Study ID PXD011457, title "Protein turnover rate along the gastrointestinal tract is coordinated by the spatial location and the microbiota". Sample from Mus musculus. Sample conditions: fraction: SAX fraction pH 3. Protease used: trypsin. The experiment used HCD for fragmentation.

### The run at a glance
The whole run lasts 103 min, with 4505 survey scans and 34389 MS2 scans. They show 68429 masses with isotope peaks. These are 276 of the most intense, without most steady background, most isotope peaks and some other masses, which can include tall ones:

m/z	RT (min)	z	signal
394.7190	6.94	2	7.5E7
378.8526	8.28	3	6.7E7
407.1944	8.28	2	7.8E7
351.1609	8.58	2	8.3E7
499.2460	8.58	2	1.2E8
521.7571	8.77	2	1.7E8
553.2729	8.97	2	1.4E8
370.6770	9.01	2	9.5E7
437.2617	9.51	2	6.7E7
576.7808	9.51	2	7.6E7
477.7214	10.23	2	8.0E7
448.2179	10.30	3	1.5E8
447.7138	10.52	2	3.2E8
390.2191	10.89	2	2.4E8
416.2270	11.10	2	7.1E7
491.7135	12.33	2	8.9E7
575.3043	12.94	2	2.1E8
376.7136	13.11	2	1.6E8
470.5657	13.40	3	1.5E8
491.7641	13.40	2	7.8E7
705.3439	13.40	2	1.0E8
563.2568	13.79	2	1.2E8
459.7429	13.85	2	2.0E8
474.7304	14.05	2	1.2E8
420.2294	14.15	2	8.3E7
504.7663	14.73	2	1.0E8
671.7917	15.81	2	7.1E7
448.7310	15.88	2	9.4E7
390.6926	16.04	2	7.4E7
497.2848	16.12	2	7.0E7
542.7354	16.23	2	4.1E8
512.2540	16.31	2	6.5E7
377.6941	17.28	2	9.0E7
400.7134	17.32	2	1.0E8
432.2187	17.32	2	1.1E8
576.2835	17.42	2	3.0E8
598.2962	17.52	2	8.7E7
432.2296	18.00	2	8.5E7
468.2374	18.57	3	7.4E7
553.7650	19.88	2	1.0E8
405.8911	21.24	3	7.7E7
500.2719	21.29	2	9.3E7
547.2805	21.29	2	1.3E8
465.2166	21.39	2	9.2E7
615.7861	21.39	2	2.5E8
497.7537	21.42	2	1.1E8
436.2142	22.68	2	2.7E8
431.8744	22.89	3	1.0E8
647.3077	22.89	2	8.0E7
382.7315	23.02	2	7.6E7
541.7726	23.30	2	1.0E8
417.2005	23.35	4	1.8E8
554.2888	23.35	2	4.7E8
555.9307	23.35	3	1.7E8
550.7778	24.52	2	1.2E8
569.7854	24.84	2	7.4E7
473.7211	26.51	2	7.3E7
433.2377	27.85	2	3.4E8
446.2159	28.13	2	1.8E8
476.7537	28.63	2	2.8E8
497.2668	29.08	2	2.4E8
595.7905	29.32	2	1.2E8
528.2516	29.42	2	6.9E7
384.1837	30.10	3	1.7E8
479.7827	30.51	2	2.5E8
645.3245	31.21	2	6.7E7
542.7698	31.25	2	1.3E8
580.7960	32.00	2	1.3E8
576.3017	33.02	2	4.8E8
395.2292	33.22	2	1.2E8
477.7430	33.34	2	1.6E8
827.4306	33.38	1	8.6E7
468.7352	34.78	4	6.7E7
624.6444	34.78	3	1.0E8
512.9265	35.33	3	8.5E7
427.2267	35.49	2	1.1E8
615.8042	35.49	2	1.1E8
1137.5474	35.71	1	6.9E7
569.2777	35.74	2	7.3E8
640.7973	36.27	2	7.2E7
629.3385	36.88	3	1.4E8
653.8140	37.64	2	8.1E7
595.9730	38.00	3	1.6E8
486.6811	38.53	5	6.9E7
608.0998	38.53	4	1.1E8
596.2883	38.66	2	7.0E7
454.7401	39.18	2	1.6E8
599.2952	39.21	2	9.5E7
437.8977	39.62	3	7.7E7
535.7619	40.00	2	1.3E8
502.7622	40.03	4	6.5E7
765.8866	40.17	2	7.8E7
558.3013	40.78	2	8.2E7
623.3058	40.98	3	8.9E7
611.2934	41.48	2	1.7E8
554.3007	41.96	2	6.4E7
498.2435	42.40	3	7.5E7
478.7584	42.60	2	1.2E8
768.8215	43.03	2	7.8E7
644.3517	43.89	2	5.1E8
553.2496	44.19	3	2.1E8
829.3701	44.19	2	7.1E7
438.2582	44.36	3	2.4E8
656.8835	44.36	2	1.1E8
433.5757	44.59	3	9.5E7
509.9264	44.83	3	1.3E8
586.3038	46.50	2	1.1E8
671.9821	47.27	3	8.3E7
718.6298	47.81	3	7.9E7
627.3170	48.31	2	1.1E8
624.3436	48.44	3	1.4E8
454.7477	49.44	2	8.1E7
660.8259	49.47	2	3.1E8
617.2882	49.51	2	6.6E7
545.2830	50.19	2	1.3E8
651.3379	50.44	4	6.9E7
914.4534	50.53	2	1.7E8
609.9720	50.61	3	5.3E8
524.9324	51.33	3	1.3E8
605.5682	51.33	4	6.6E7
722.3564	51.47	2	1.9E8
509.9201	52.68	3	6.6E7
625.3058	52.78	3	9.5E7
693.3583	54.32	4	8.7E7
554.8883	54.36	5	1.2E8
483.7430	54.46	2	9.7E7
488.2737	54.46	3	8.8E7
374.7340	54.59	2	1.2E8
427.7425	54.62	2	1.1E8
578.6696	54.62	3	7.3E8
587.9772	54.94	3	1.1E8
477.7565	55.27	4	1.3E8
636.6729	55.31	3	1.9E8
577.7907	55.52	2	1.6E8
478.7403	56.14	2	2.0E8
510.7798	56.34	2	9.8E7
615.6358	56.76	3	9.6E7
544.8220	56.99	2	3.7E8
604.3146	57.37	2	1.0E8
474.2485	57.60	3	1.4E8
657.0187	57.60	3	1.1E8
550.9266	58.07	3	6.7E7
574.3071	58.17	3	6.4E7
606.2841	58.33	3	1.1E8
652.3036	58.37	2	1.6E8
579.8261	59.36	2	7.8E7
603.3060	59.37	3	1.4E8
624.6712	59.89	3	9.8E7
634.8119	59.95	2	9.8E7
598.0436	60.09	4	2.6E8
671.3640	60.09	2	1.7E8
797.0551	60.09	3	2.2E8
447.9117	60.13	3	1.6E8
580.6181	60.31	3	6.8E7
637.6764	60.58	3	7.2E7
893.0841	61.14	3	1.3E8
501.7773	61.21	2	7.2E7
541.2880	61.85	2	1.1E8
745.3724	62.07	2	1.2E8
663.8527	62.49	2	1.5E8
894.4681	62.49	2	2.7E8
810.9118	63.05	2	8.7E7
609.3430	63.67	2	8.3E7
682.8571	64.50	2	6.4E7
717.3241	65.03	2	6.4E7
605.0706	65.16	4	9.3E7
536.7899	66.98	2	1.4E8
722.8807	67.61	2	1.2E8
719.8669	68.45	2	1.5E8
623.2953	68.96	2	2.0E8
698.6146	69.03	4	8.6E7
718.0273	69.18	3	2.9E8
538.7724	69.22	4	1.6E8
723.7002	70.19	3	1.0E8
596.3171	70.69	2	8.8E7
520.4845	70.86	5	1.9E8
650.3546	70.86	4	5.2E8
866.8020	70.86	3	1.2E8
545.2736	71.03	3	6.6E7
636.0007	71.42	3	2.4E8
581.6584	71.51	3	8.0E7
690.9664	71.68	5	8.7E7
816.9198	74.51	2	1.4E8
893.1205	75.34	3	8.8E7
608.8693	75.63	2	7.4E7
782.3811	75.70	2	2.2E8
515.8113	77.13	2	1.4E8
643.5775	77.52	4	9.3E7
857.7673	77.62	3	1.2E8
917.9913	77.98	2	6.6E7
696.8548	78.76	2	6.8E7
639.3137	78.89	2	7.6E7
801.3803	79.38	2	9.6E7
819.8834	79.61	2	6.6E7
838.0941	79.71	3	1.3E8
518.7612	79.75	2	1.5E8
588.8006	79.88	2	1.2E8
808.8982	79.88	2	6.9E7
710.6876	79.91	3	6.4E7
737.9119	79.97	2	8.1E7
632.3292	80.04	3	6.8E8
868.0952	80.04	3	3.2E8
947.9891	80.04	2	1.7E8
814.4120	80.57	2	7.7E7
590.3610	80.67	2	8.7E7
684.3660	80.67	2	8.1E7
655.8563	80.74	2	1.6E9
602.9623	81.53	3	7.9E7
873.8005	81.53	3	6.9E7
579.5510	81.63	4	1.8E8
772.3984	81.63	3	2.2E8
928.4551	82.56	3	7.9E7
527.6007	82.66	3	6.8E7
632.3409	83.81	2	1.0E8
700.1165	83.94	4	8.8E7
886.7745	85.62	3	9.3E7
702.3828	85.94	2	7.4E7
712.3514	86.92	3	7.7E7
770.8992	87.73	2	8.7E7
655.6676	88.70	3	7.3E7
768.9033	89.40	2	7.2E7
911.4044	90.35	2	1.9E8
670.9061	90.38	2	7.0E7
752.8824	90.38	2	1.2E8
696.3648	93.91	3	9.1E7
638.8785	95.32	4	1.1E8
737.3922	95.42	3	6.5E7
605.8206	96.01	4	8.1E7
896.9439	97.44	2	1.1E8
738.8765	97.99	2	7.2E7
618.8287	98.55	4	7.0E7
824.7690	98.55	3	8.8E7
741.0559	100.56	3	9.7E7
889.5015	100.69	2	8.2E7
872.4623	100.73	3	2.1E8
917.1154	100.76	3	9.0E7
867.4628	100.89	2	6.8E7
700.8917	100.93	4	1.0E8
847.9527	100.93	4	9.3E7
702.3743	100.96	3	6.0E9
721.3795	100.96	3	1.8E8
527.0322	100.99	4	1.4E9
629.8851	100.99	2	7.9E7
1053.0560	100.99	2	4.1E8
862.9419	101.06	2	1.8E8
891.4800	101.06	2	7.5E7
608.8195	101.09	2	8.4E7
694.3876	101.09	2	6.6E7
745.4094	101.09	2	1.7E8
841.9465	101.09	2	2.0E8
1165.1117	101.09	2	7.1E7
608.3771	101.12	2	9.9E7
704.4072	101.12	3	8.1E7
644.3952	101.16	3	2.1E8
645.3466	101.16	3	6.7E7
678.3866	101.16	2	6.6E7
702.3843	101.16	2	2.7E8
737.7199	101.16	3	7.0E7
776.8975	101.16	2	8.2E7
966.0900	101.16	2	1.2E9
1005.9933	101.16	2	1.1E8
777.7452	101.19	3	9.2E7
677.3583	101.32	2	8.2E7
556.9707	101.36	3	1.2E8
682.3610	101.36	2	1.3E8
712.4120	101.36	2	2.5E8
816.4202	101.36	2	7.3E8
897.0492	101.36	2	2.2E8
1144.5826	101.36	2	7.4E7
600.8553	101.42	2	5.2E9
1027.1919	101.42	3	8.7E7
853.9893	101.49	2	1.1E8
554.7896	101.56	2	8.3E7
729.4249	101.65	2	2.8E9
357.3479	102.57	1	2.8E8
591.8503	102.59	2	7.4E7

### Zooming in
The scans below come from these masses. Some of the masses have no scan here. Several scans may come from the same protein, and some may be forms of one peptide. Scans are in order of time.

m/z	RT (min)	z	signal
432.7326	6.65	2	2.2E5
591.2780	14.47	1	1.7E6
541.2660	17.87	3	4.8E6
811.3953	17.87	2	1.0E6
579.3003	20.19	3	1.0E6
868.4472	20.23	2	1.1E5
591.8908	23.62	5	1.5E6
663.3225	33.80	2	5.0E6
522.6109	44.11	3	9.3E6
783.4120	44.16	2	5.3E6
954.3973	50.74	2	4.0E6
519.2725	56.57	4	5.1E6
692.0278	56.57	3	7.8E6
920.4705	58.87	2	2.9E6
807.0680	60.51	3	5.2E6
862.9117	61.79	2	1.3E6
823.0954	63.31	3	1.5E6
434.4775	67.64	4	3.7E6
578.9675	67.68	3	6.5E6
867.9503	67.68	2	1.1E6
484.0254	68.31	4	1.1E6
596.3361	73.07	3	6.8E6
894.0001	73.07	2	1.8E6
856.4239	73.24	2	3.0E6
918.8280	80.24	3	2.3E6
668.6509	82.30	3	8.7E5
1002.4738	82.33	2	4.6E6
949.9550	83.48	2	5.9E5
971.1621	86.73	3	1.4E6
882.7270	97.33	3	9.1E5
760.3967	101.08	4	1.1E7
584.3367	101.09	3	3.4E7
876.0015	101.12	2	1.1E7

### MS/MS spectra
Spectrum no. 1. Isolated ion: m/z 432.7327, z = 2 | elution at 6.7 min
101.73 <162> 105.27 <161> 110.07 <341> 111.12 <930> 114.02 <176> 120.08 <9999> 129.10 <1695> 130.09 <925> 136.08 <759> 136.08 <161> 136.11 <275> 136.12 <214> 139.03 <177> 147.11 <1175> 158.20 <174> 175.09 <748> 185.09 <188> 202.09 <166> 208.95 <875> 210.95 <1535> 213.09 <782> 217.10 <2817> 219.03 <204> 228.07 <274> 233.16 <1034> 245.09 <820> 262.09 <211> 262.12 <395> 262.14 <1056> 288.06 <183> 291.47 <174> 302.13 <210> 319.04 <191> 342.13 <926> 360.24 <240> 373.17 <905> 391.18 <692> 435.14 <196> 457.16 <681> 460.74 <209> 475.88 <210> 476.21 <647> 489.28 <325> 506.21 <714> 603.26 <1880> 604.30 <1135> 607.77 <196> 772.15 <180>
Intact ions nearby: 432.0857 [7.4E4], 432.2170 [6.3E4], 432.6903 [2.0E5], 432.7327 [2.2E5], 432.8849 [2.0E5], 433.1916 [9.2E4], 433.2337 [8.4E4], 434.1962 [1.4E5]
Proposed peptide: FLDEGRK
Estimated probability: 0.65
Source protein: Diamine oxidase [copper-containing] (Aoc1, Q8JZQ5), if the peptide is right
Peak annotations:
ion	m/z
imm. F	120.08
y1-H2O	129.10
y1-NH3	130.09
y1	147.11
a2	233.16
y3	360.24
y4	489.28
y5	604.30

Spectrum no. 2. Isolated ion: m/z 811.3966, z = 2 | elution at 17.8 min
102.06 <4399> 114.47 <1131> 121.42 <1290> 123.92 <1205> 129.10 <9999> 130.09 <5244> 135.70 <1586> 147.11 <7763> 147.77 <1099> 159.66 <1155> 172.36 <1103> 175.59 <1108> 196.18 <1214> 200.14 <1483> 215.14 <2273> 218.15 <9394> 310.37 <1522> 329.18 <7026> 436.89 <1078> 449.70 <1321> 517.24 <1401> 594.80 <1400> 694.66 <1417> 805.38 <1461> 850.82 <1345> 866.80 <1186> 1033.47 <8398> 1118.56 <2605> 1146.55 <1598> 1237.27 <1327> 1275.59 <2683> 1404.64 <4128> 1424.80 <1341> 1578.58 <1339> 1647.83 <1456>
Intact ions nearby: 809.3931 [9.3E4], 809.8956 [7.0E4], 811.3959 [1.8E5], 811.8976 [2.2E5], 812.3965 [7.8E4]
Proposed peptide: ELERYNNNLEEAK
Estimated probability: 0.99
Source protein: ATP-dependent translocase ABCB1 (Abcb1a, P21447)
Peak annotations:
ion	m/z
a1	102.06
y1-H2O	129.10
y1-NH3	130.09
y1	147.11
y2-H2O	200.14
a2	215.14
y2	218.15
y3-H2O	329.18
b8++	517.24
b6	805.38
b8	1033.47
a9	1118.56
b9	1146.55
b10	1275.59
b11	1404.64

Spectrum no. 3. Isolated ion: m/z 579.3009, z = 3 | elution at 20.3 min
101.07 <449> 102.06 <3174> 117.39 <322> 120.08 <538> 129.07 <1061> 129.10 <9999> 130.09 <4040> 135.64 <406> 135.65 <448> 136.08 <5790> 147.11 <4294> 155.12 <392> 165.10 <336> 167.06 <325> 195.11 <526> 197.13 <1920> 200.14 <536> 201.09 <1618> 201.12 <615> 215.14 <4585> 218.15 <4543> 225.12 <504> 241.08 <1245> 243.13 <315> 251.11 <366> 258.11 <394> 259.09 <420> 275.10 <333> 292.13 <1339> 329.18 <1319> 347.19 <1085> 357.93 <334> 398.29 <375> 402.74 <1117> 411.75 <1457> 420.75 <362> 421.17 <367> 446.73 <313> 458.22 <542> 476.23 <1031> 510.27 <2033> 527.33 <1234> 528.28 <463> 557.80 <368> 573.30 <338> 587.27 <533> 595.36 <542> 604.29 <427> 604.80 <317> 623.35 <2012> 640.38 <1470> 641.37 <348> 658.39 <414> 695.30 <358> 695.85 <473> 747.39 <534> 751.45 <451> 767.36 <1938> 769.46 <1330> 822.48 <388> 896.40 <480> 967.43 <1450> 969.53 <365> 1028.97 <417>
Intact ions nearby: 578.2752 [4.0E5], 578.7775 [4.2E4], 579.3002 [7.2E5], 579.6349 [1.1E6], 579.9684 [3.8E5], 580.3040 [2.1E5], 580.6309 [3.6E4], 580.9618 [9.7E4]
Proposed peptide: EIERLKAEYQEEAK
Estimated probability: 0.99
Source protein: Desmoplakin (Dsp, E9Q557)
Peak annotations:
ion	m/z
imm. Q	101.07
a1	102.06
y1-H2O	129.10
y1-NH3	130.09
imm. Y	136.08
y1	147.11
y2-H2O	200.14
int(AE)	201.09
y2-NH3	201.12
a2	215.14
y2	218.15
b2-H2O	225.12
int(EE-H2O)	241.08
b2	243.13
int(QE)	258.11
int(EE)	259.09
int(YQ)	292.13
y3-H2O	329.18
y3	347.19
int(RLK)	398.29
b7-H2O++	411.75
b7++	420.75
int(EYQ)	421.17
y4-H2O	458.22
y4	476.23
b4-H2O	510.27
int(ERLK)	527.33
b4	528.28
b9-H2O++	557.80
parent-H2O+++	573.30
y5-NH3	587.27
y5	604.29
b5-H2O	623.35
b5	641.37
y12++	747.39
b6-H2O	751.45
y6	767.36
b6	769.46
b7-H2O	822.48
y7	896.40
y8	967.43
b8	969.53

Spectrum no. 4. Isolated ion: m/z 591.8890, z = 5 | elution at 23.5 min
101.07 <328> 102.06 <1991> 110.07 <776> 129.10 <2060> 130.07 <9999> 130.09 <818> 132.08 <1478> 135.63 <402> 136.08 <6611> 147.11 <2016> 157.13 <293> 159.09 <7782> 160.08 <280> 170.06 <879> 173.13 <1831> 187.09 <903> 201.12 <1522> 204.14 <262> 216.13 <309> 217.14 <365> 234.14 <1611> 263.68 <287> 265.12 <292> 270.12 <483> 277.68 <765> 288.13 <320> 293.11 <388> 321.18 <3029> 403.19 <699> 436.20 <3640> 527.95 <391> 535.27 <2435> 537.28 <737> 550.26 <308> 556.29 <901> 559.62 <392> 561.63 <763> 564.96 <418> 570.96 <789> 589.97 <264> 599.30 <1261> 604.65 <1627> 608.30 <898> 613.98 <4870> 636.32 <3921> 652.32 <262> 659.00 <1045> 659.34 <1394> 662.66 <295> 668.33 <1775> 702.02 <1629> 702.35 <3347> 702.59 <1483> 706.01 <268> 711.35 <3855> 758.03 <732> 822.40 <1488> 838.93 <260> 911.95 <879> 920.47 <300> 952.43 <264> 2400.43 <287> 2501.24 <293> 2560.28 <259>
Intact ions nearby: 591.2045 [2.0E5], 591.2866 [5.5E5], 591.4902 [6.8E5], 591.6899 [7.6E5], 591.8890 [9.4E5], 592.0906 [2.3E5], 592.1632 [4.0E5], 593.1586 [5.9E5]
Proposed peptide: LRQRPYGSHRETQTEYEWTVDSSK via the M+2 peak
Estimated probability: 0.95
Source protein: Desmoplakin (Dsp, E9Q557)
Peak annotations:
ion	m/z
imm. Q	101.07
imm. E	102.06
imm. H	110.07
y1-H2O	129.10
y1-NH3	130.09
imm. Y	136.08
y1	147.11
imm. W	159.09
int(TV-CO)	173.13
int(TV)	201.12
y2-H2O	216.13
y2	234.14
int(EY-CO)	265.12
int(WT-H2O)	270.12
b4++	277.68
int(WT)	288.13
int(EY)	293.11
y3	321.18
y7-NH3++	403.19
y4	436.20
y5	535.27
b13+++	537.28
b14+++	570.96
b15+++	613.98
y6	636.32
b16+++	668.33
b17+++	711.35
y7	822.40
b15-NH3++	911.95
b15++	920.47

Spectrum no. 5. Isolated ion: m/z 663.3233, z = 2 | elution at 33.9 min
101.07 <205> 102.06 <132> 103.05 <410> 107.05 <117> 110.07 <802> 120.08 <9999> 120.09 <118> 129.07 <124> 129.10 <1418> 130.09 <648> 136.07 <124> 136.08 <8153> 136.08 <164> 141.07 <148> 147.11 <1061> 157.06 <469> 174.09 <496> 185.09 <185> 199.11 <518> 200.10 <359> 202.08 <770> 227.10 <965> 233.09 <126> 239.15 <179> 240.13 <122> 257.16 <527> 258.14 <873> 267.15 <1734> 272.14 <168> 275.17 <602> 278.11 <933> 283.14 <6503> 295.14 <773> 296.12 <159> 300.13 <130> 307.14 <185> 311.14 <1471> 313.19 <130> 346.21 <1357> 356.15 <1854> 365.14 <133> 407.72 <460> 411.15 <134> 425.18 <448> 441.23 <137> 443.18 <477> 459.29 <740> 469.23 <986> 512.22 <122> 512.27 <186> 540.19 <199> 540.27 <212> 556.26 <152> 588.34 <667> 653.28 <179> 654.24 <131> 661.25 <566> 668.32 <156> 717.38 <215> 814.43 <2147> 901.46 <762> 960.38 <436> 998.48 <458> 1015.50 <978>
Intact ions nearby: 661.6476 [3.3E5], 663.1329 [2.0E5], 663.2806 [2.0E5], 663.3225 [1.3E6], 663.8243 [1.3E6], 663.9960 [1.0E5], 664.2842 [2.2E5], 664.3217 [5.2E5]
Proposed peptide: FYNSPEELAQK
Estimated probability: 0.99
Source protein: Diamine oxidase [copper-containing] (Aoc1, Q8JZQ5)
Peak annotations:
ion	m/z
imm. Q	101.07
imm. E	102.06
imm. F	120.08
y1-H2O	129.10
y1-NH3	130.09
imm. Y	136.08
y1	147.11
int(NS-CO)	174.09
int(SP)	185.09
int(PE-CO)	199.11
int(AQ)	200.10
int(NS)	202.08
int(PE)	227.10
y2-H2O	257.16
y2-NH3	258.14
y2	275.17
int(YN)	278.11
a2	283.14
b2	311.14
int(LAQ)	313.19
y3	346.21
int(PEE)	356.15
int(YNS)	365.14
y7++	407.72
b3	425.18
int(SPEE)	443.18
y4	459.29
int(PEEL)	469.23
b4	512.22
int(PEELA)	540.27
y5	588.34
int(PEELAQ)	668.32
y6	717.38
y7	814.43
y8	901.46
y9-NH3	998.48
y9	1015.50

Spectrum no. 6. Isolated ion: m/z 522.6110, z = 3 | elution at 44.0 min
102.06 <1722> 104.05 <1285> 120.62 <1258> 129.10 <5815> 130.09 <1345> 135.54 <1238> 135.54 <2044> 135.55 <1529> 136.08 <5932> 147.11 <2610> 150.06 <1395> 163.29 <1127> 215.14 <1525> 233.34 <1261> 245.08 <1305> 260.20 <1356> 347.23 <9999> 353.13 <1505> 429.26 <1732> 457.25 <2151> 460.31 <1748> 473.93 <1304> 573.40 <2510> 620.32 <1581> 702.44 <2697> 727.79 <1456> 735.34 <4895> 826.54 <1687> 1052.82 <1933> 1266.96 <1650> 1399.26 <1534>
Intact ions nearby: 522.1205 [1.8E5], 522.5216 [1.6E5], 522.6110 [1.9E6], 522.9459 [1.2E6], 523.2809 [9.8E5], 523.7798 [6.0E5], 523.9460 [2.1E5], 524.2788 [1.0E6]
Proposed peptide: VRNSYDEEIISLK
Estimated probability: 0.99
Source protein: Desmoplakin (Dsp, E9Q557)
Peak annotations:
ion	m/z
imm. E	102.06
y1-H2O	129.10
y1-NH3	130.09
imm. Y	136.08
y1	147.11
int(DE)	245.08
y2	260.20
y3	347.23
a4	429.26
b4	457.25
y4	460.31
y5	573.40
b5	620.32
y6	702.44
b6	735.34

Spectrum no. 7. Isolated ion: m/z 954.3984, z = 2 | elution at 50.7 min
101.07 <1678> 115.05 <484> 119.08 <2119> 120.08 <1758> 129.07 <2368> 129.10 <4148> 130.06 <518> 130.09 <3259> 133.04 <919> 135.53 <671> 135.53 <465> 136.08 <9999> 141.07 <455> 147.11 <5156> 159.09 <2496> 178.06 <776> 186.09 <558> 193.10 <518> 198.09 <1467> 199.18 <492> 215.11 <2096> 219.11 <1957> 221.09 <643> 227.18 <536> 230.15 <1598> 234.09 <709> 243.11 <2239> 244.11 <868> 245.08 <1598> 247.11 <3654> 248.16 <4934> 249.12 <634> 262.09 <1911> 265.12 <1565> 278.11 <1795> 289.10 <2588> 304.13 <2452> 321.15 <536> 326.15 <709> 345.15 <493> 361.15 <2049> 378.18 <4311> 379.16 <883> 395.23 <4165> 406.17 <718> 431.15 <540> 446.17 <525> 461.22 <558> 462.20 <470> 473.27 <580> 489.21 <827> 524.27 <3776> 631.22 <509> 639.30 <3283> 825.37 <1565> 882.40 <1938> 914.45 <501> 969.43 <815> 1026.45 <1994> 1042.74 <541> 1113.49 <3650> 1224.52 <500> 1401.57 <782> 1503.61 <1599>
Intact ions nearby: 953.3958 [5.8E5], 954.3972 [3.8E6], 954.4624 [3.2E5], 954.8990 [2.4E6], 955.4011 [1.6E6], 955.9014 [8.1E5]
Proposed peptide: GAGGYTC(cam)QSGSGWDEFTK
Estimated probability: 0.99
Source protein: Desmoplakin (Dsp, E9Q557)
Peak annotations:
ion	m/z
a2	101.07
int(GG)	115.05
imm. F	120.08
b2	129.07
y1-H2O	129.10
y1-NH3	130.09
imm. C(cam)	133.04
imm. Y	136.08
y1	147.11
imm. W	159.09
b3	186.09
int(GY-CO)	193.10
a4	215.11
int(GY)	221.09
y2-H2O	230.15
int(TC(cam)-CO)	234.09
b4	243.11
int(GW)	244.11
int(DE)	245.08
int(YT-H2O)	247.11
y2	248.16
int(FT)	249.12
int(TC(cam))	262.09
int(YT)	265.12
int(GGY)	278.11
int(C(cam)Q)	289.10
a5	378.18
int(GGYT)	379.16
y3	395.23
b5	406.17
int(WDE)	431.15
int(SGWD)	446.17
b6-H2O	489.21
y4	524.27
y5	639.30
y6	825.37
y7	882.40
y8	969.43
y9	1026.45
y10	1113.49
y11-NH3	1224.52
y12	1401.57

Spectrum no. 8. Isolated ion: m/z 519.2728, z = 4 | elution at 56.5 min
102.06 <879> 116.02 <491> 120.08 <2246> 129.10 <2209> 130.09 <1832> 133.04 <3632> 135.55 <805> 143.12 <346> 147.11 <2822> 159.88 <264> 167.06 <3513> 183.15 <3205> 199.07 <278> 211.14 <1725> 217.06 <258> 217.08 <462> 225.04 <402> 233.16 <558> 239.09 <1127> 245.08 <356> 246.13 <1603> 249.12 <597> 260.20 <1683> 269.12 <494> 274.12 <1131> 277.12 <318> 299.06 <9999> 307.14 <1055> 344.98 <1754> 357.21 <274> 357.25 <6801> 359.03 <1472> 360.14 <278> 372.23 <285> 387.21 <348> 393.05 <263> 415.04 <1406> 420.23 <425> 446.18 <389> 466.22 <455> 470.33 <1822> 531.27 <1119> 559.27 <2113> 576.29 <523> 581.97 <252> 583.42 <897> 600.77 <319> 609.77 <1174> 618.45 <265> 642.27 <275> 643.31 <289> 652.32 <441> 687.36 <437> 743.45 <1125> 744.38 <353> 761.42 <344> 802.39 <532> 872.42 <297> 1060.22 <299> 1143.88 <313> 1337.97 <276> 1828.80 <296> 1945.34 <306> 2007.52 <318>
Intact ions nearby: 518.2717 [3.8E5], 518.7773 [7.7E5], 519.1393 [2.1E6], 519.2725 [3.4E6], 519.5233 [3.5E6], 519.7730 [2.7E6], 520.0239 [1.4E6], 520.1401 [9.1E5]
Proposed peptide: ERC(cam)IKDEETGLC(cam)LLPLK
Estimated probability: 0.99
Source protein: Desmoplakin (Dsp, E9Q557)
Peak annotations:
ion	m/z
a1	102.06
y1-H2O	129.10
y1-NH3	130.09
imm. C(cam)	133.04
y1	147.11
y2	260.20
b2-NH3	269.12
y3	357.25
y6++	372.23
int(LC(cam)L)	387.21
b3	446.18
b7++	466.22
y4	470.33
a4	531.27
b4	559.27
y5	583.42
b10-H2O++	600.77
b10++	609.77
b5	687.36
y6	743.45
b6	802.39

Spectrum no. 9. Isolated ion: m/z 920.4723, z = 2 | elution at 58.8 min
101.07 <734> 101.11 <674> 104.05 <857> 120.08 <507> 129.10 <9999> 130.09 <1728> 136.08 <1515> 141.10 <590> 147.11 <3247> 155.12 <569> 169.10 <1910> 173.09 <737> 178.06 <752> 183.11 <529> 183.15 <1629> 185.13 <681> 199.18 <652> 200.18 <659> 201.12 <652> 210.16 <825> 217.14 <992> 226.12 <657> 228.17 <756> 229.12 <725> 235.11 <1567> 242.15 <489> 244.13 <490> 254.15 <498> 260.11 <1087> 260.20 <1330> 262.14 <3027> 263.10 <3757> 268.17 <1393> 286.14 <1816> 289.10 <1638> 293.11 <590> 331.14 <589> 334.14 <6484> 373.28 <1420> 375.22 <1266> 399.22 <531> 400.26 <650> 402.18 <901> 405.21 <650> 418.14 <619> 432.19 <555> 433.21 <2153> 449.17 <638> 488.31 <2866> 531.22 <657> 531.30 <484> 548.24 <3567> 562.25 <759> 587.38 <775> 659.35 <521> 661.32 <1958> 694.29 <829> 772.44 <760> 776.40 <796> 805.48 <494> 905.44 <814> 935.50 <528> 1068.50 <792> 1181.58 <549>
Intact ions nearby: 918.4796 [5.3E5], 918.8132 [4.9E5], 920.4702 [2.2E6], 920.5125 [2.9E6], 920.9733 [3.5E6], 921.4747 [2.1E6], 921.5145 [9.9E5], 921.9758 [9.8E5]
Proposed peptide: KVTAMQLYEC(cam)QLIDK
Estimated probability: 0.99
Source protein: Desmoplakin (Dsp, E9Q557)
Peak annotations:
ion	m/z
imm. Q	101.07
a1	101.11
imm. M	104.05
y1-H2O	129.10
y1-NH3	130.09
imm. Y	136.08
y1	147.11
a2	200.18
b2-H2O	210.16
b2	228.17
y2-H2O	244.13
y2	262.14
int(AMQ)	331.14
y3	375.22
b4	400.26
int(C(cam)QL)	402.18
int(QLY)	405.21
int(EC(cam)Q)	418.14
int(TAMQ)	432.19
y4	488.31
int(EC(cam)QL)	531.22
b5	531.30
b6	659.35
b7	772.44
y6	776.40
y7	905.44
b8	935.50
y8	1068.50
y9	1181.58

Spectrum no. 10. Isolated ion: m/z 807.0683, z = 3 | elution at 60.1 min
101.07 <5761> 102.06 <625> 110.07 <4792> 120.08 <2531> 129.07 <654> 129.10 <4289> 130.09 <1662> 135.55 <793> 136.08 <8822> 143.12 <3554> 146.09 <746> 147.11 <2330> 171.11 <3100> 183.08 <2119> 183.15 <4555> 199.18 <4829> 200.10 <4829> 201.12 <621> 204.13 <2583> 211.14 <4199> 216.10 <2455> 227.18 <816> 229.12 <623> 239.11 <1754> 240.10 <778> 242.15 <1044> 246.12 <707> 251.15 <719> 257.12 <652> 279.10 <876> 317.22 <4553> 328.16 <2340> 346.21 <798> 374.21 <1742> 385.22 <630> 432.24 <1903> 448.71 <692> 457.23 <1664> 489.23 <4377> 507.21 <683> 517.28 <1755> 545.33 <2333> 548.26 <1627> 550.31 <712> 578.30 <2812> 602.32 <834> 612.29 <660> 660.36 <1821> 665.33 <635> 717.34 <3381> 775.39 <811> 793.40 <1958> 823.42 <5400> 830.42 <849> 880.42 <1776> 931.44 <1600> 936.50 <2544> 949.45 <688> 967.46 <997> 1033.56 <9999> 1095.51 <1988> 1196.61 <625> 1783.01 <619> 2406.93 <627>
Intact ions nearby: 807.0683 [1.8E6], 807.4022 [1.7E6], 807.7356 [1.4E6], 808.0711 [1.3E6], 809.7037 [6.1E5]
Proposed peptide: AQQIHSQSSQQYPLYDLDLGK
Estimated probability: 0.99
Source protein: Desmoplakin (Dsp, E9Q557)
Peak annotations:
ion	m/z
imm. Q	101.07
imm. H	110.07
y1-H2O	129.10
y1-NH3	130.09
imm. Y	136.08
int(LG-CO)	143.12
y1	147.11
int(LG)	171.11
b2-NH3	183.08
int(PL-CO)	183.15
b2	200.10
int(DL-CO)	201.12
y2	204.13
int(PL)	211.14
int(SQ)	216.10
int(DL)	229.12
int(QI)	242.15
int(IH)	251.15
int(QQ)	257.12
int(YD)	279.10
y3	317.22
b3	328.16
int(YPL)	374.21
y4	432.24
int(DLDL)	457.23
int(PLYD)	489.23
int(YDLD)	507.21
y9++	517.28
y5	545.33
b10++	548.26
a5	550.31
b5	578.30
int(PLYDL)	602.32
b11++	612.29
y6	660.36
b6	665.33
int(PLYDLD)	717.34
b7-H2O	775.39
b7	793.40
y7	823.42
b8	880.42
y8	936.50
b9-H2O	949.45
b9	967.46
y9	1033.56
b10	1095.51
y10	1196.61

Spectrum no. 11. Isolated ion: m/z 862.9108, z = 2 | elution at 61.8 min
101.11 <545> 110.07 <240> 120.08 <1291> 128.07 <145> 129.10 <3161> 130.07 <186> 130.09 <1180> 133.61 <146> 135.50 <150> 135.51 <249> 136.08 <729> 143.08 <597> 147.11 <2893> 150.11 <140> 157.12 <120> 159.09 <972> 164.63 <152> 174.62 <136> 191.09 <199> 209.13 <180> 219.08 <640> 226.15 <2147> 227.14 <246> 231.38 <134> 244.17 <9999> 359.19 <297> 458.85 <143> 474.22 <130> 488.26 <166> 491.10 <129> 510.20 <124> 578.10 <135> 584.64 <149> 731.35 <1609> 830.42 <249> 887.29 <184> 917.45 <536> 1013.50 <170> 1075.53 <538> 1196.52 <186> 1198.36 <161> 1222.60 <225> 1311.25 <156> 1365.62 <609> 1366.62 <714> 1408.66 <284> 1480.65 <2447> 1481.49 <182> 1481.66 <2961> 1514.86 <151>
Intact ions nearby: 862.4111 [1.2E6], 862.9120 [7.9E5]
Proposed peptide: SMLRQDVSWFDDPK via the M+1 peak
Estimated probability: 0.99
Source protein: ATP-dependent translocase ABCB1 (Abcb1a, P21447)
Peak annotations:
ion	m/z
imm. K	101.11
imm. F	120.08
y1-H2O	129.10
y1-NH3	130.09
y1	147.11
imm. W	159.09
a2	191.09
b2	219.08
y2-H2O	226.15
y2-NH3	227.14
y2	244.17
y3	359.19
y4	474.22
b4	488.26
b6	731.35
b7	830.42
b8	917.45
b11	1365.62
b11 M+1	1366.62
b12	1480.65
b12 M+1	1481.66

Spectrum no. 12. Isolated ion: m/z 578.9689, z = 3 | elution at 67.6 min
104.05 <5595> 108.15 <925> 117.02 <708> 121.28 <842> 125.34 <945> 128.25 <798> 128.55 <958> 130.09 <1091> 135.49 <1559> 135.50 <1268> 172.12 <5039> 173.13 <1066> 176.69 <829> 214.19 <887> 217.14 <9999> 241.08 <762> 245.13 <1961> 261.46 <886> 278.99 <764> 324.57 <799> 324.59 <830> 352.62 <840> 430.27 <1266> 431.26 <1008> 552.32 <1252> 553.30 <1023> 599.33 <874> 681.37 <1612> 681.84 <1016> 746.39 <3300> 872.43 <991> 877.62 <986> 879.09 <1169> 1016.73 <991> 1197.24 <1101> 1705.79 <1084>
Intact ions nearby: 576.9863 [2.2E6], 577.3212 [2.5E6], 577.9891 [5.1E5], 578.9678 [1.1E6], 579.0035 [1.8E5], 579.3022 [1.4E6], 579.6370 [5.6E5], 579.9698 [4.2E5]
Proposed peptide: MLEEELEAMRRSLK
Estimated probability: 0.90
Source protein: Desmoplakin (Dsp, E9Q557)
Peak annotations:
ion	m/z
imm. M	104.05
y1-NH3	130.09
a2	217.14
b2	245.13
y7++	431.26
y9++	552.32
y11++	681.37

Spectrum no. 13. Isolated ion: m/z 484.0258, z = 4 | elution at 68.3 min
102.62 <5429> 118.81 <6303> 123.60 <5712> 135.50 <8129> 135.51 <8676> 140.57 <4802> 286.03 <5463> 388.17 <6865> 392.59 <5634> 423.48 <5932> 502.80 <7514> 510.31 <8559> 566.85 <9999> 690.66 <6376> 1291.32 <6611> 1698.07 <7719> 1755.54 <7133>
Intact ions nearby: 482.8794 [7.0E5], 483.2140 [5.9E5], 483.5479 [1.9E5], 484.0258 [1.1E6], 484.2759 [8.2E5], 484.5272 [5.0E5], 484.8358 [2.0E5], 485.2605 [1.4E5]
Proposed peptide: C(cam)VQSNIVLLTQAFRRK
Estimated probability: 0.60
Source protein: Glutaminase kidney isoform, mitochondrial (Gls, D3Z7P3), if the peptide is right
Peak annotations:
ion	m/z
b3	388.17
y8++	510.31
y9++	566.85

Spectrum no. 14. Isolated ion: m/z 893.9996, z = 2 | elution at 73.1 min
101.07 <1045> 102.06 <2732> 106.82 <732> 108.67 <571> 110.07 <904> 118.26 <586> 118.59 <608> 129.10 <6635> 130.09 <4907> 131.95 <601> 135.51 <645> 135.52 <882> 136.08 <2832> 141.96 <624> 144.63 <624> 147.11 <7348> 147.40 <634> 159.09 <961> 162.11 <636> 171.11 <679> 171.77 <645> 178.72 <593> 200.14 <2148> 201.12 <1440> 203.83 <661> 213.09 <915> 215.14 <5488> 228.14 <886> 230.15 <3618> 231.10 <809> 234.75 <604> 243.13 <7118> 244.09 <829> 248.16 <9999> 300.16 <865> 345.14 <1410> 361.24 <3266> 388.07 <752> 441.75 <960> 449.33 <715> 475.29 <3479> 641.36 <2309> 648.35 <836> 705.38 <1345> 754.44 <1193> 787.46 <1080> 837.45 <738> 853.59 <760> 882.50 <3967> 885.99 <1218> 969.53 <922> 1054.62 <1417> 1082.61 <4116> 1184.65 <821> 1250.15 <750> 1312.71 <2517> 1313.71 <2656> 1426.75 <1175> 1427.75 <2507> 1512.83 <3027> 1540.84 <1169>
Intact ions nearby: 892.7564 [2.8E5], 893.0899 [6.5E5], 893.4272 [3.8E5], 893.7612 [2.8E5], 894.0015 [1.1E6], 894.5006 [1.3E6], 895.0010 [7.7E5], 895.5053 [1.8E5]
Proposed peptide: IEIERLQSLTENLTK
Estimated probability: 0.99
Source protein: Desmoplakin (Dsp, E9Q557)
Peak annotations:
ion	m/z
imm. Q	101.07
imm. E	102.06
y1-H2O	129.10
y1-NH3	130.09
y1	147.11
int(NL-CO)	200.14
int(SL)	201.12
int(TE-H2O)	213.09
a2	215.14
int(NL)	228.14
y2-H2O	230.15
int(TE)	231.10
b2	243.13
int(EN)	244.09
y2	248.16
int(TEN)	345.14
y3	361.24
b7++	441.75
y4	475.29
b5	641.36
y6	705.38
b6	754.44
y14++	837.45
b7	882.50
b8	969.53
a9	1054.62
b9	1082.61
b11	1312.71
b11 M+1	1313.71
b12	1426.75

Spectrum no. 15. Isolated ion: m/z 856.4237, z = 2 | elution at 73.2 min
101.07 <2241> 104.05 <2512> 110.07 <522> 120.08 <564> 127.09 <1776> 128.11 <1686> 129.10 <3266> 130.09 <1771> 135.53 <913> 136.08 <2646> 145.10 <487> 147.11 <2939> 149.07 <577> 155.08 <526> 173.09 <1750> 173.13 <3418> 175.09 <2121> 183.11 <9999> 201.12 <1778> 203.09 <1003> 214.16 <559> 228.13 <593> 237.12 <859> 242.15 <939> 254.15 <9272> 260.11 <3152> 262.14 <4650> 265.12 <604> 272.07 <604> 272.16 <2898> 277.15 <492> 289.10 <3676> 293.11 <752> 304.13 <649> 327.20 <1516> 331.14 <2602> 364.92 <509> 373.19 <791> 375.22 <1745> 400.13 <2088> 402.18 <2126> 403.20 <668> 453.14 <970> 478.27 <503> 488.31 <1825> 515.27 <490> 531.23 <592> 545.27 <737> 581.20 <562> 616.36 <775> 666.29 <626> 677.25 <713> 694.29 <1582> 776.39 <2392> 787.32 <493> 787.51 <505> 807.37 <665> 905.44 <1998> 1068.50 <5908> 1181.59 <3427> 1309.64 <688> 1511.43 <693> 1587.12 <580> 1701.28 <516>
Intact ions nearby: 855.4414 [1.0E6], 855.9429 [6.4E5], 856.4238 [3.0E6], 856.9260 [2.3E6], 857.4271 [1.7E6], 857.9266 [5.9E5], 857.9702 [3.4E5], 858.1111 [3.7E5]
Compared with scan 9, the neutral mass is about 128.10 Da lighter. Shared peaks include that scan's y1, y2, y3, y4, y6, y7, y8 and y9. Shifted by that mass: that scan's b4 to 272.16 (b3 here), b5 to 403.20 (b4 here).
Proposed peptide: VTAMQLYEC(cam)QLIDK
Estimated probability: 0.99
Source protein: Desmoplakin (Dsp, E9Q557)
Peak annotations:
ion	m/z
imm. Q	101.07
imm. M	104.05
y1-H2O	129.10
y1-NH3	130.09
imm. Y	136.08
int(TA-CO)	145.10
y1	147.11
int(TA-H2O)	155.08
int(TA)	173.09
a2	173.13
int(AM-CO)	175.09
b2-H2O	183.11
b2	201.12
int(AM)	203.09
int(QL-CO)	214.16
int(QL)	242.15
b3-H2O	254.15
int(MQ)	260.11
y2	262.14
int(YE-CO)	265.12
b3	272.16
int(LY)	277.15
int(C(cam)Q)	289.10
int(YE)	293.11
int(TAM)	304.13
int(AMQ)	331.14
int(MQL)	373.19
y3	375.22
int(C(cam)QL)	402.18
b4	403.20
int(YEC(cam))	453.14
y4	488.31
int(C(cam)QLI)	515.27
int(EC(cam)QL)	531.23
int(YEC(cam)Q)	581.20
y5	616.36
y6	776.39
y7	905.44
y8	1068.50
y9	1181.59
y10	1309.64

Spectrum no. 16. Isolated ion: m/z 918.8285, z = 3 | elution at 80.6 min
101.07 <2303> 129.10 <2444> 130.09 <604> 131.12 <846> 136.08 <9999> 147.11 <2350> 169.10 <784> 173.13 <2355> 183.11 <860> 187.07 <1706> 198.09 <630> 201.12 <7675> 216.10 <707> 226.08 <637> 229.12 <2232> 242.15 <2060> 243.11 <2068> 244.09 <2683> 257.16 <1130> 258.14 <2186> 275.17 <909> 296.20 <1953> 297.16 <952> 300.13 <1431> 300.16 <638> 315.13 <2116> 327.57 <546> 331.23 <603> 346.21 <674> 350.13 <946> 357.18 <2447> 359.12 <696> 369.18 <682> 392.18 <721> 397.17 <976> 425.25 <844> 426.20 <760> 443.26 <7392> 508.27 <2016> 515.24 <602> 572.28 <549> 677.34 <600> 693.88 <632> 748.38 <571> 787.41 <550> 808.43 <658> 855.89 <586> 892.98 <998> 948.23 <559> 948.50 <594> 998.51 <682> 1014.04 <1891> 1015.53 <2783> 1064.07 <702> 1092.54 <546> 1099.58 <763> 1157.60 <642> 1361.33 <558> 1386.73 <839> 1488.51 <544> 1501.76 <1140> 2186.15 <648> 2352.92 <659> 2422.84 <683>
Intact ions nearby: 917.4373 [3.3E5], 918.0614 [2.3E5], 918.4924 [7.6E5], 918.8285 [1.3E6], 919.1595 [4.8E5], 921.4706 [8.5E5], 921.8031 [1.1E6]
Proposed peptide: LSLQDAVNQGLIDQDMATRLKPAQK via the M+1 peak
Estimated probability: 0.90
Source protein: Desmoplakin (Dsp, E9Q557)
Peak annotations:
ion	m/z
imm. Q	101.07
y1-H2O	129.10
y1-NH3	130.09
y1	147.11
a2	173.13
b2-H2O	183.11
b2	201.12
y2-H2O	257.16
y2-NH3	258.14
y2	275.17
b3-H2O	296.20
int(PAQ)	297.16
int(NQG)	300.13
int(QDA)	315.13
y3	346.21
int(LQD)	357.18
int(DQD)	359.12
y4-H2O	425.25
y4	443.26
y12++	693.88
y16++	892.98
y17-NH3++	948.50
y18++	1014.04
y13	1501.76

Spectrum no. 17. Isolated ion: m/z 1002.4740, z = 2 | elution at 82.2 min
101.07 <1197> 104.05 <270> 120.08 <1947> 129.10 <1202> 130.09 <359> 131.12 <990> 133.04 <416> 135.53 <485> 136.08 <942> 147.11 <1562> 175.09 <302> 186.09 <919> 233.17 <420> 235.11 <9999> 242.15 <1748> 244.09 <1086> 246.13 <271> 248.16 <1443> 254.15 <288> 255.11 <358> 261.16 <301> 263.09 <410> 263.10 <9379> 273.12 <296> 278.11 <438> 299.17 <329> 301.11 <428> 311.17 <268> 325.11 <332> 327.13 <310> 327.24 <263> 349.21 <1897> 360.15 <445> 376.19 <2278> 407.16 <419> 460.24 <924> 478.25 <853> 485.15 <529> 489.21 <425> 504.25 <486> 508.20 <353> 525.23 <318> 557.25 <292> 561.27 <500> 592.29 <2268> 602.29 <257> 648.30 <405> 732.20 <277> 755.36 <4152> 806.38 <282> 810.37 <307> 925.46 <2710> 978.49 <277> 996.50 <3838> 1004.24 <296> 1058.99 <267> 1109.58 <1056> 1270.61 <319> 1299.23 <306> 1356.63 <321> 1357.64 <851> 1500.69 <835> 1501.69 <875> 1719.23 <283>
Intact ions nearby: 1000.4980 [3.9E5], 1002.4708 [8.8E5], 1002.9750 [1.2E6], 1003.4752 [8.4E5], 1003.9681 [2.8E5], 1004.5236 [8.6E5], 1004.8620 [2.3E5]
Proposed peptide: DFLQGSSC(cam)IAGIYNETTK
Estimated probability: 0.99
Source protein: Desmoplakin (Dsp, E9Q557)
Peak annotations:
ion	m/z
imm. Q	101.07
imm. F	120.08
y1-H2O	129.10
y1-NH3	130.09
imm. C(cam)	133.04
imm. Y	136.08
y1	147.11
int(QG)	186.09
int(FL-CO)	233.17
a2	235.11
int(LQ)	242.15
int(NE)	244.09
y2	248.16
int(QGS-H2O)	255.11
int(FL)	261.16
b2	263.10
int(QGS)	273.12
int(YN)	278.11
int(LQG)	299.17
y3	349.21
int(QGSS)	360.15
b3	376.19
int(YNE)	407.16
y4-H2O	460.24
y4	478.25
b4	504.25
int(YNET)	508.20
b5	561.27
y5	592.29
b6	648.30
y6	755.36
y8	925.46
y9-H2O	978.49
y9	996.50
y10	1109.58
y12	1356.63
y14	1500.69
y14 M+1	1501.69

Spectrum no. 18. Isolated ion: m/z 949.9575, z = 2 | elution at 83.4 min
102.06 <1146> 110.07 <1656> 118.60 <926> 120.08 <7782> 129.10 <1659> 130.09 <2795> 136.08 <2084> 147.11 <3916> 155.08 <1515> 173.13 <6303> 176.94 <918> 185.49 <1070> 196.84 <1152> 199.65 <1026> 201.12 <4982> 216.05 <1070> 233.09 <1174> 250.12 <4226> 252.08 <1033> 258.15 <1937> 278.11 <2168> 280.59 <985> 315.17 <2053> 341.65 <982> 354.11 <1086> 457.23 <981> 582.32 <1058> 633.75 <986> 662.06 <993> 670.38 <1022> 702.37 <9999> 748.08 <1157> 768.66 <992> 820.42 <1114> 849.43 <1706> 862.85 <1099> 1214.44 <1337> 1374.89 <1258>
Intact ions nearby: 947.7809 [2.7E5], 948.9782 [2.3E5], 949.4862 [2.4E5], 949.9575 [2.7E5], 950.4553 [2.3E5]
Proposed peptide: SINYSELDQFPSELEK
Estimated probability: 0.85
Source protein: Lymphocyte-specific helicase (Hells, Q60848)
Peak annotations:
ion	m/z
imm. E	102.06
imm. F	120.08
y1-H2O	129.10
y1-NH3	130.09
imm. Y	136.08
y1	147.11
a2	173.13
b2	201.12
int(NY-CO)	250.12
y2-H2O	258.15
int(NY)	278.11
b3	315.17
y6	702.37
y7	849.43

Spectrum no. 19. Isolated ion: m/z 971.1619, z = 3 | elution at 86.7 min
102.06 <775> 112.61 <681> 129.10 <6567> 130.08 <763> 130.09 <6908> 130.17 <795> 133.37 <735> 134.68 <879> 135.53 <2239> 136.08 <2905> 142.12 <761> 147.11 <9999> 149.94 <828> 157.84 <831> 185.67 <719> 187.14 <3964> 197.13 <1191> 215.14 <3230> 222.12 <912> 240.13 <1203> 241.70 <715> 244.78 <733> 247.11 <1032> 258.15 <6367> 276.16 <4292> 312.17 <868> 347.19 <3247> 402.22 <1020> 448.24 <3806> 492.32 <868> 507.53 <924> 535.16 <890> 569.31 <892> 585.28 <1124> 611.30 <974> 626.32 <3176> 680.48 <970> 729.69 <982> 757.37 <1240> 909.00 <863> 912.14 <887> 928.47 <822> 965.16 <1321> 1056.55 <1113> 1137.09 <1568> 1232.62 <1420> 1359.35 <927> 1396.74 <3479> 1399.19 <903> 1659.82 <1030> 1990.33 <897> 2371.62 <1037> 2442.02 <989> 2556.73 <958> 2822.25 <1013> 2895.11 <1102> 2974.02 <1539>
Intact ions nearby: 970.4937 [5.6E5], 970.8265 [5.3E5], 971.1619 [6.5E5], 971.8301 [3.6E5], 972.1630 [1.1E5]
Proposed peptide: LTVDNAVARDLIDFDDRQQIYTAEK via the M+2 peak
Estimated probability: 0.90
Source protein: Desmoplakin (Dsp, E9Q557)
Peak annotations:
ion	m/z
imm. E	102.06
y1-H2O	129.10
y1-NH3	130.09
imm. Y	136.08
y1	147.11
a2	187.14
b2-H2O	197.13
b2	215.14
y2-H2O	258.15
y2	276.16
y3	347.19
y4	448.24
y5	611.30
y10++	626.32
y12++	757.37
y21-NH3++	1232.62
b13	1396.74

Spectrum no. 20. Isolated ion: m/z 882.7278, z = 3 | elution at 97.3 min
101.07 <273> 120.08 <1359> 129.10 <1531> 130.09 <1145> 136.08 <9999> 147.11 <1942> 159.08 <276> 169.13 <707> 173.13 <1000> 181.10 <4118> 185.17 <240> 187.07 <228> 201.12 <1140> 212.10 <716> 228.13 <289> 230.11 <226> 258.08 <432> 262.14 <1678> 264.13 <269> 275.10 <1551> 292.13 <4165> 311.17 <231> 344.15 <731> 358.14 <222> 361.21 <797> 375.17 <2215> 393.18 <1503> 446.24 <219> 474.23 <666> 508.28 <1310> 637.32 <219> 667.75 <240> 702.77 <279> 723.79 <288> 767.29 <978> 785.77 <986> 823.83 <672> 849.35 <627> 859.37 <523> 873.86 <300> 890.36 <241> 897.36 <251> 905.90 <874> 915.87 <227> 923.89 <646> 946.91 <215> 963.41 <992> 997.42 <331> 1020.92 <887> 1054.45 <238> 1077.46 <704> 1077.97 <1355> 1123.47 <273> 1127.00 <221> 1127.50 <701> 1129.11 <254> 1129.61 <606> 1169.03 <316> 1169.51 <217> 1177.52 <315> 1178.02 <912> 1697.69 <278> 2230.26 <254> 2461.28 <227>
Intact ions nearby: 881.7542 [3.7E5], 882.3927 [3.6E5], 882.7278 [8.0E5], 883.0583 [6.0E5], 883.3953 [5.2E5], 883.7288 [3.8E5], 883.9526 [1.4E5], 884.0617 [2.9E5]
Proposed peptide: YQTVIDDIC(cam)HRMGC(cam)GMAEFVDK via the M+1 peak
Estimated probability: 0.99
Source protein: Squalene synthase (Fdft1, P53798)
Peak annotations:
ion	m/z
imm. Q	101.07
imm. F	120.08
y1-H2O	129.10
y1-NH3	130.09
imm. Y	136.08
y1	147.11
int(TV-CO)	173.13
int(TV)	201.12
int(QT-H2O)	212.10
int(QT)	230.11
y2	262.14
a2	264.13
b2-NH3	275.10
b2	292.13
int(IDD)	344.15
y3	361.21
b3-H2O	375.17
b3	393.18
b4-H2O	474.23
y4	508.28
y5	637.32
y14++	849.35
y15++	905.90
y16++	963.41
y17++	1020.92
y18++	1077.46
y18++ M+1	1077.97
y19++	1127.00
y19++ M+1	1127.50
y20++	1177.52
y20++ M+1	1178.02
y14	1697.69

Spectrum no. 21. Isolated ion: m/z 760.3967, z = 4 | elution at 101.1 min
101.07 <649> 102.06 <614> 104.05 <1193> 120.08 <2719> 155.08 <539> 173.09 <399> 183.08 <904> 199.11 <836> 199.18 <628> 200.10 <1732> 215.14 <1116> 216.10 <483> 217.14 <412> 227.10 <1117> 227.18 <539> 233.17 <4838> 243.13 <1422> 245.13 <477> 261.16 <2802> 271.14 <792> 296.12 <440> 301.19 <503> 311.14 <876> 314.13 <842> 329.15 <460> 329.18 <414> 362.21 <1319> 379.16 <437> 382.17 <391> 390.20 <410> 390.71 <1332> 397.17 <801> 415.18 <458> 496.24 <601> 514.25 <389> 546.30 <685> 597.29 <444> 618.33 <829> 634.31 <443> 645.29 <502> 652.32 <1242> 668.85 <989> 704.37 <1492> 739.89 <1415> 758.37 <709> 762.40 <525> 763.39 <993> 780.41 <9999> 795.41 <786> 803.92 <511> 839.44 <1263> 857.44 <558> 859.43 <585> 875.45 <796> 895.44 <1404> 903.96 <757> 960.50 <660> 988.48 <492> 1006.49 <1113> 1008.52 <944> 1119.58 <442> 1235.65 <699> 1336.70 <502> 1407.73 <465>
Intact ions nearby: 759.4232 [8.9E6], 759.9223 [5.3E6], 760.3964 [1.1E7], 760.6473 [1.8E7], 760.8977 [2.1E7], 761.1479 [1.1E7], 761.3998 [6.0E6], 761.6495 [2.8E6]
Proposed peptide: FITPESTVMLLEAQAATGGIIDPHRNEK
Estimated probability: 0.99
Source protein: Desmoplakin (Dsp, E9Q557)
Peak annotations:
ion	m/z
imm. Q	101.07
imm. E	102.06
imm. M	104.05
imm. F	120.08
int(AT-H2O)	155.08
int(AT)	173.09
int(TP)	199.11
int(LL-CO)	199.18
int(AQ)	200.10
int(IT)	215.14
int(TGG)	216.10
int(ML-CO)	217.14
int(PE)	227.10
int(LL)	227.18
a2	233.17
int(LE)	243.13
int(ML)	245.13
b2	261.16
int(AQA)	271.14
int(PES-H2O)	296.12
int(EAQ-H2O)	311.14
int(PES)	314.13
int(EAQ)	329.15
int(TGGI)	329.18
b3	362.21
y3	390.20
y6++	390.71
int(TPES)	415.18
int(PESTV)	514.25
y4	546.30
y11++	618.33
int(PHRNE)	634.31
int(PESTVM)	645.29
y12++	668.85
y13++	704.37
y14++	739.89
b7-H2O	758.37
y6-H2O	762.40
y6-NH3	763.39
y6	780.41
y15-NH3++	795.41
y15++	803.92
y16++	839.44
b8-H2O	857.44
b8	875.45
y7	895.44
y17++	903.96
y18++	960.50
b9-H2O	988.48
b9	1006.49
y8	1008.52
b10	1119.58
y11	1235.65
y12	1336.70
y13	1407.73

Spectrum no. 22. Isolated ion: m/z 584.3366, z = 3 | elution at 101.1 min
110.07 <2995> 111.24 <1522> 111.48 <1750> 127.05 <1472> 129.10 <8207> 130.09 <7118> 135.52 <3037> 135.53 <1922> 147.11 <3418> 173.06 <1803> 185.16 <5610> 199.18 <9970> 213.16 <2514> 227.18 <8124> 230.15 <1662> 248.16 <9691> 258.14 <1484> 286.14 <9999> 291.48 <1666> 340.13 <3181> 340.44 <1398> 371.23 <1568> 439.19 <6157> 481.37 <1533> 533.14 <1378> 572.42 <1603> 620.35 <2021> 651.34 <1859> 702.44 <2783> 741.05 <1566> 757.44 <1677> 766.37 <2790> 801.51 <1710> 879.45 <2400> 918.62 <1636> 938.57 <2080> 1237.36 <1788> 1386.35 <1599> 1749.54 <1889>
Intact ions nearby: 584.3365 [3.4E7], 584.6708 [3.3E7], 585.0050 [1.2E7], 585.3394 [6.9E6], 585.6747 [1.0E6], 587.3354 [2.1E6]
Proposed peptide: GDILLVSDHVVELLTK
Estimated probability: 0.99
Source protein: Unconventional myosin-Ia (Myo1a, O88329)
Peak annotations:
ion	m/z
imm. H	110.07
y1-H2O	129.10
y1-NH3	130.09
y1	147.11
b2	173.06
y2-H2O	230.15
y2	248.16
a3	258.14
b3	286.14
int(SDH)	340.13
int(VSDH)	439.19
y11++	620.35
y6	702.44
y7	801.51
y8	938.57

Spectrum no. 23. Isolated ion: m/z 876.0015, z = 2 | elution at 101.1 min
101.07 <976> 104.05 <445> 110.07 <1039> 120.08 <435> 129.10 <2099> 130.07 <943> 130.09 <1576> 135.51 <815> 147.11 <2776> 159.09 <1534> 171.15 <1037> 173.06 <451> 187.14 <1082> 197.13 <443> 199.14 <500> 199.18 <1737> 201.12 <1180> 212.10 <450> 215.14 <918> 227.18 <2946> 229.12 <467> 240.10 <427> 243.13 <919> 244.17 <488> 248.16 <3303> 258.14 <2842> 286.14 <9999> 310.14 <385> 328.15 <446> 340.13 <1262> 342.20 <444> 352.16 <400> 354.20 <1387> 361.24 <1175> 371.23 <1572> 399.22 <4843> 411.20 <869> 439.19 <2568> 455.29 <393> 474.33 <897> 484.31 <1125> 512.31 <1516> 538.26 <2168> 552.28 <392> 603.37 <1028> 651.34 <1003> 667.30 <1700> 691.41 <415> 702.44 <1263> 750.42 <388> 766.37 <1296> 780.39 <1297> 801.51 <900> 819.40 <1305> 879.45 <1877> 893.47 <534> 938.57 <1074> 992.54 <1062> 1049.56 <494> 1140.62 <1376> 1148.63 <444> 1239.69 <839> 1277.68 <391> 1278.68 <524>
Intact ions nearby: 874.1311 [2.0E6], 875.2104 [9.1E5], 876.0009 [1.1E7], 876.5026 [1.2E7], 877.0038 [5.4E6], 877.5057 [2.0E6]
The same neutral mass as scan 22, in a different charge state and at about the same time. The peaks in common include that scan's b2, b3, y1, y2, y6, y7 and y8.
Proposed peptide: GDILLVSDHVVELLTK
Estimated probability: 0.99
Source protein: Unconventional myosin-Ia (Myo1a, O88329)
Peak annotations:
ion	m/z
imm. H	110.07
y1-H2O	129.10
y1-NH3	130.09
y1	147.11
int(VV-CO)	171.15
b2	173.06
int(LT-CO)	187.14
int(LT-H2O)	197.13
int(VV)	199.14
int(IL-CO)	199.18
int(DI-CO)	201.12
int(LT)	215.14
int(IL)	227.18
int(DI)	229.12
int(EL)	243.13
y2	248.16
a3	258.14
b3	286.14
int(SDH)	340.13
int(DIL)	342.20
int(DHV)	352.16
y3	361.24
a4	371.23
b4	399.22
int(VSDH)	439.19
int(DILL)	455.29
y4	474.33
a5	484.31
b5	512.31
y5	603.37
y6	702.44
y7	801.51
y8	938.57
b10	1049.56
y10	1140.62
b11	1148.63
y11	1239.69
b12	1277.68
b12 M+1	1278.68

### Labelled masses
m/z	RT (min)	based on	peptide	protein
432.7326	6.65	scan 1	FLDEGRK (uncertain)	Aoc1, if the peptide is right
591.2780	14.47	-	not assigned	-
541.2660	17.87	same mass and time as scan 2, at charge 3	ELERYNNNLEEAK	Abcb1a
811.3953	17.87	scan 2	ELERYNNNLEEAK	Abcb1a
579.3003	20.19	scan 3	EIERLKAEYQEEAK	Dsp
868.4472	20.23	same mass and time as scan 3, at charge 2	EIERLKAEYQEEAK	Dsp
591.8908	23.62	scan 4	LRQRPYGSHRETQTEYEWTVDSSK via the M+2 peak	Dsp
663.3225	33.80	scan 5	FYNSPEELAQK	Aoc1
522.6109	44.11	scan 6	VRNSYDEEIISLK	Dsp
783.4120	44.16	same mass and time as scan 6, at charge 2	VRNSYDEEIISLK	Dsp
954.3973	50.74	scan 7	GAGGYTC(cam)QSGSGWDEFTK	Dsp
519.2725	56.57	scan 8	ERC(cam)IKDEETGLC(cam)LLPLK	Dsp
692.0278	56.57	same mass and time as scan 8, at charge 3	ERC(cam)IKDEETGLC(cam)LLPLK	Dsp
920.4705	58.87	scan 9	KVTAMQLYEC(cam)QLIDK	Dsp
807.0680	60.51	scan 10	AQQIHSQSSQQYPLYDLDLGK	Dsp
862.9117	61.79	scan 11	SMLRQDVSWFDDPK via the M+1 peak	Abcb1a
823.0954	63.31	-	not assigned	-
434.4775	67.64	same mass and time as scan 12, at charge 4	MLEEELEAMRRSLK	Dsp
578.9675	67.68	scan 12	MLEEELEAMRRSLK	Dsp
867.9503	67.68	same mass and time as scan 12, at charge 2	MLEEELEAMRRSLK	Dsp
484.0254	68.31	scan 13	C(cam)VQSNIVLLTQAFRRK (uncertain)	Gls, if the peptide is right
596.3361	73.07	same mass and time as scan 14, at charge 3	IEIERLQSLTENLTK	Dsp
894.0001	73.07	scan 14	IEIERLQSLTENLTK	Dsp
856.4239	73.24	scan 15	VTAMQLYEC(cam)QLIDK	Dsp
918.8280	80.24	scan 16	LSLQDAVNQGLIDQDMATRLKPAQK via the M+1 peak	Dsp
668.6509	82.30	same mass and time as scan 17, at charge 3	DFLQGSSC(cam)IAGIYNETTK	Dsp
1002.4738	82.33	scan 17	DFLQGSSC(cam)IAGIYNETTK	Dsp
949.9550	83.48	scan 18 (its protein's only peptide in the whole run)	SINYSELDQFPSELEK	Hells (rests on one peptide)
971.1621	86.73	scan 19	LTVDNAVARDLIDFDDRQQIYTAEK via the M+2 peak	Dsp
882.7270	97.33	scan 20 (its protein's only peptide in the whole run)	YQTVIDDIC(cam)HRMGC(cam)GMAEFVDK via the M+1 peak	Fdft1 (rests on one peptide)
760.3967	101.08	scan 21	FITPESTVMLLEAQAATGGIIDPHRNEK	Dsp
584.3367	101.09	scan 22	GDILLVSDHVVELLTK	Myo1a
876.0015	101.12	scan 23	GDILLVSDHVVELLTK	Myo1a

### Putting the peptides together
- Scans 2 and 11: 2 peptides of ATP-dependent translocase ABCB1 (Abcb1a, P21447). These scans cover residues 269-281 and 791-804 of its 1276 residues.
- Scans 3, 4, 6, 7, 8, 9, 10, 12, 14, 15, 16, 17, 19 and 21: 14 peptides of Desmoplakin (Dsp, E9Q557). These scans cover residues 180-197, 847-867, 1338-1351, 1363-1375, 1605-1618, 1713-1727, 1954-1977, 1986-2000, 2051-2103, 2264-2281, 2443-2459 and 2681-2705 of its 2883 residues.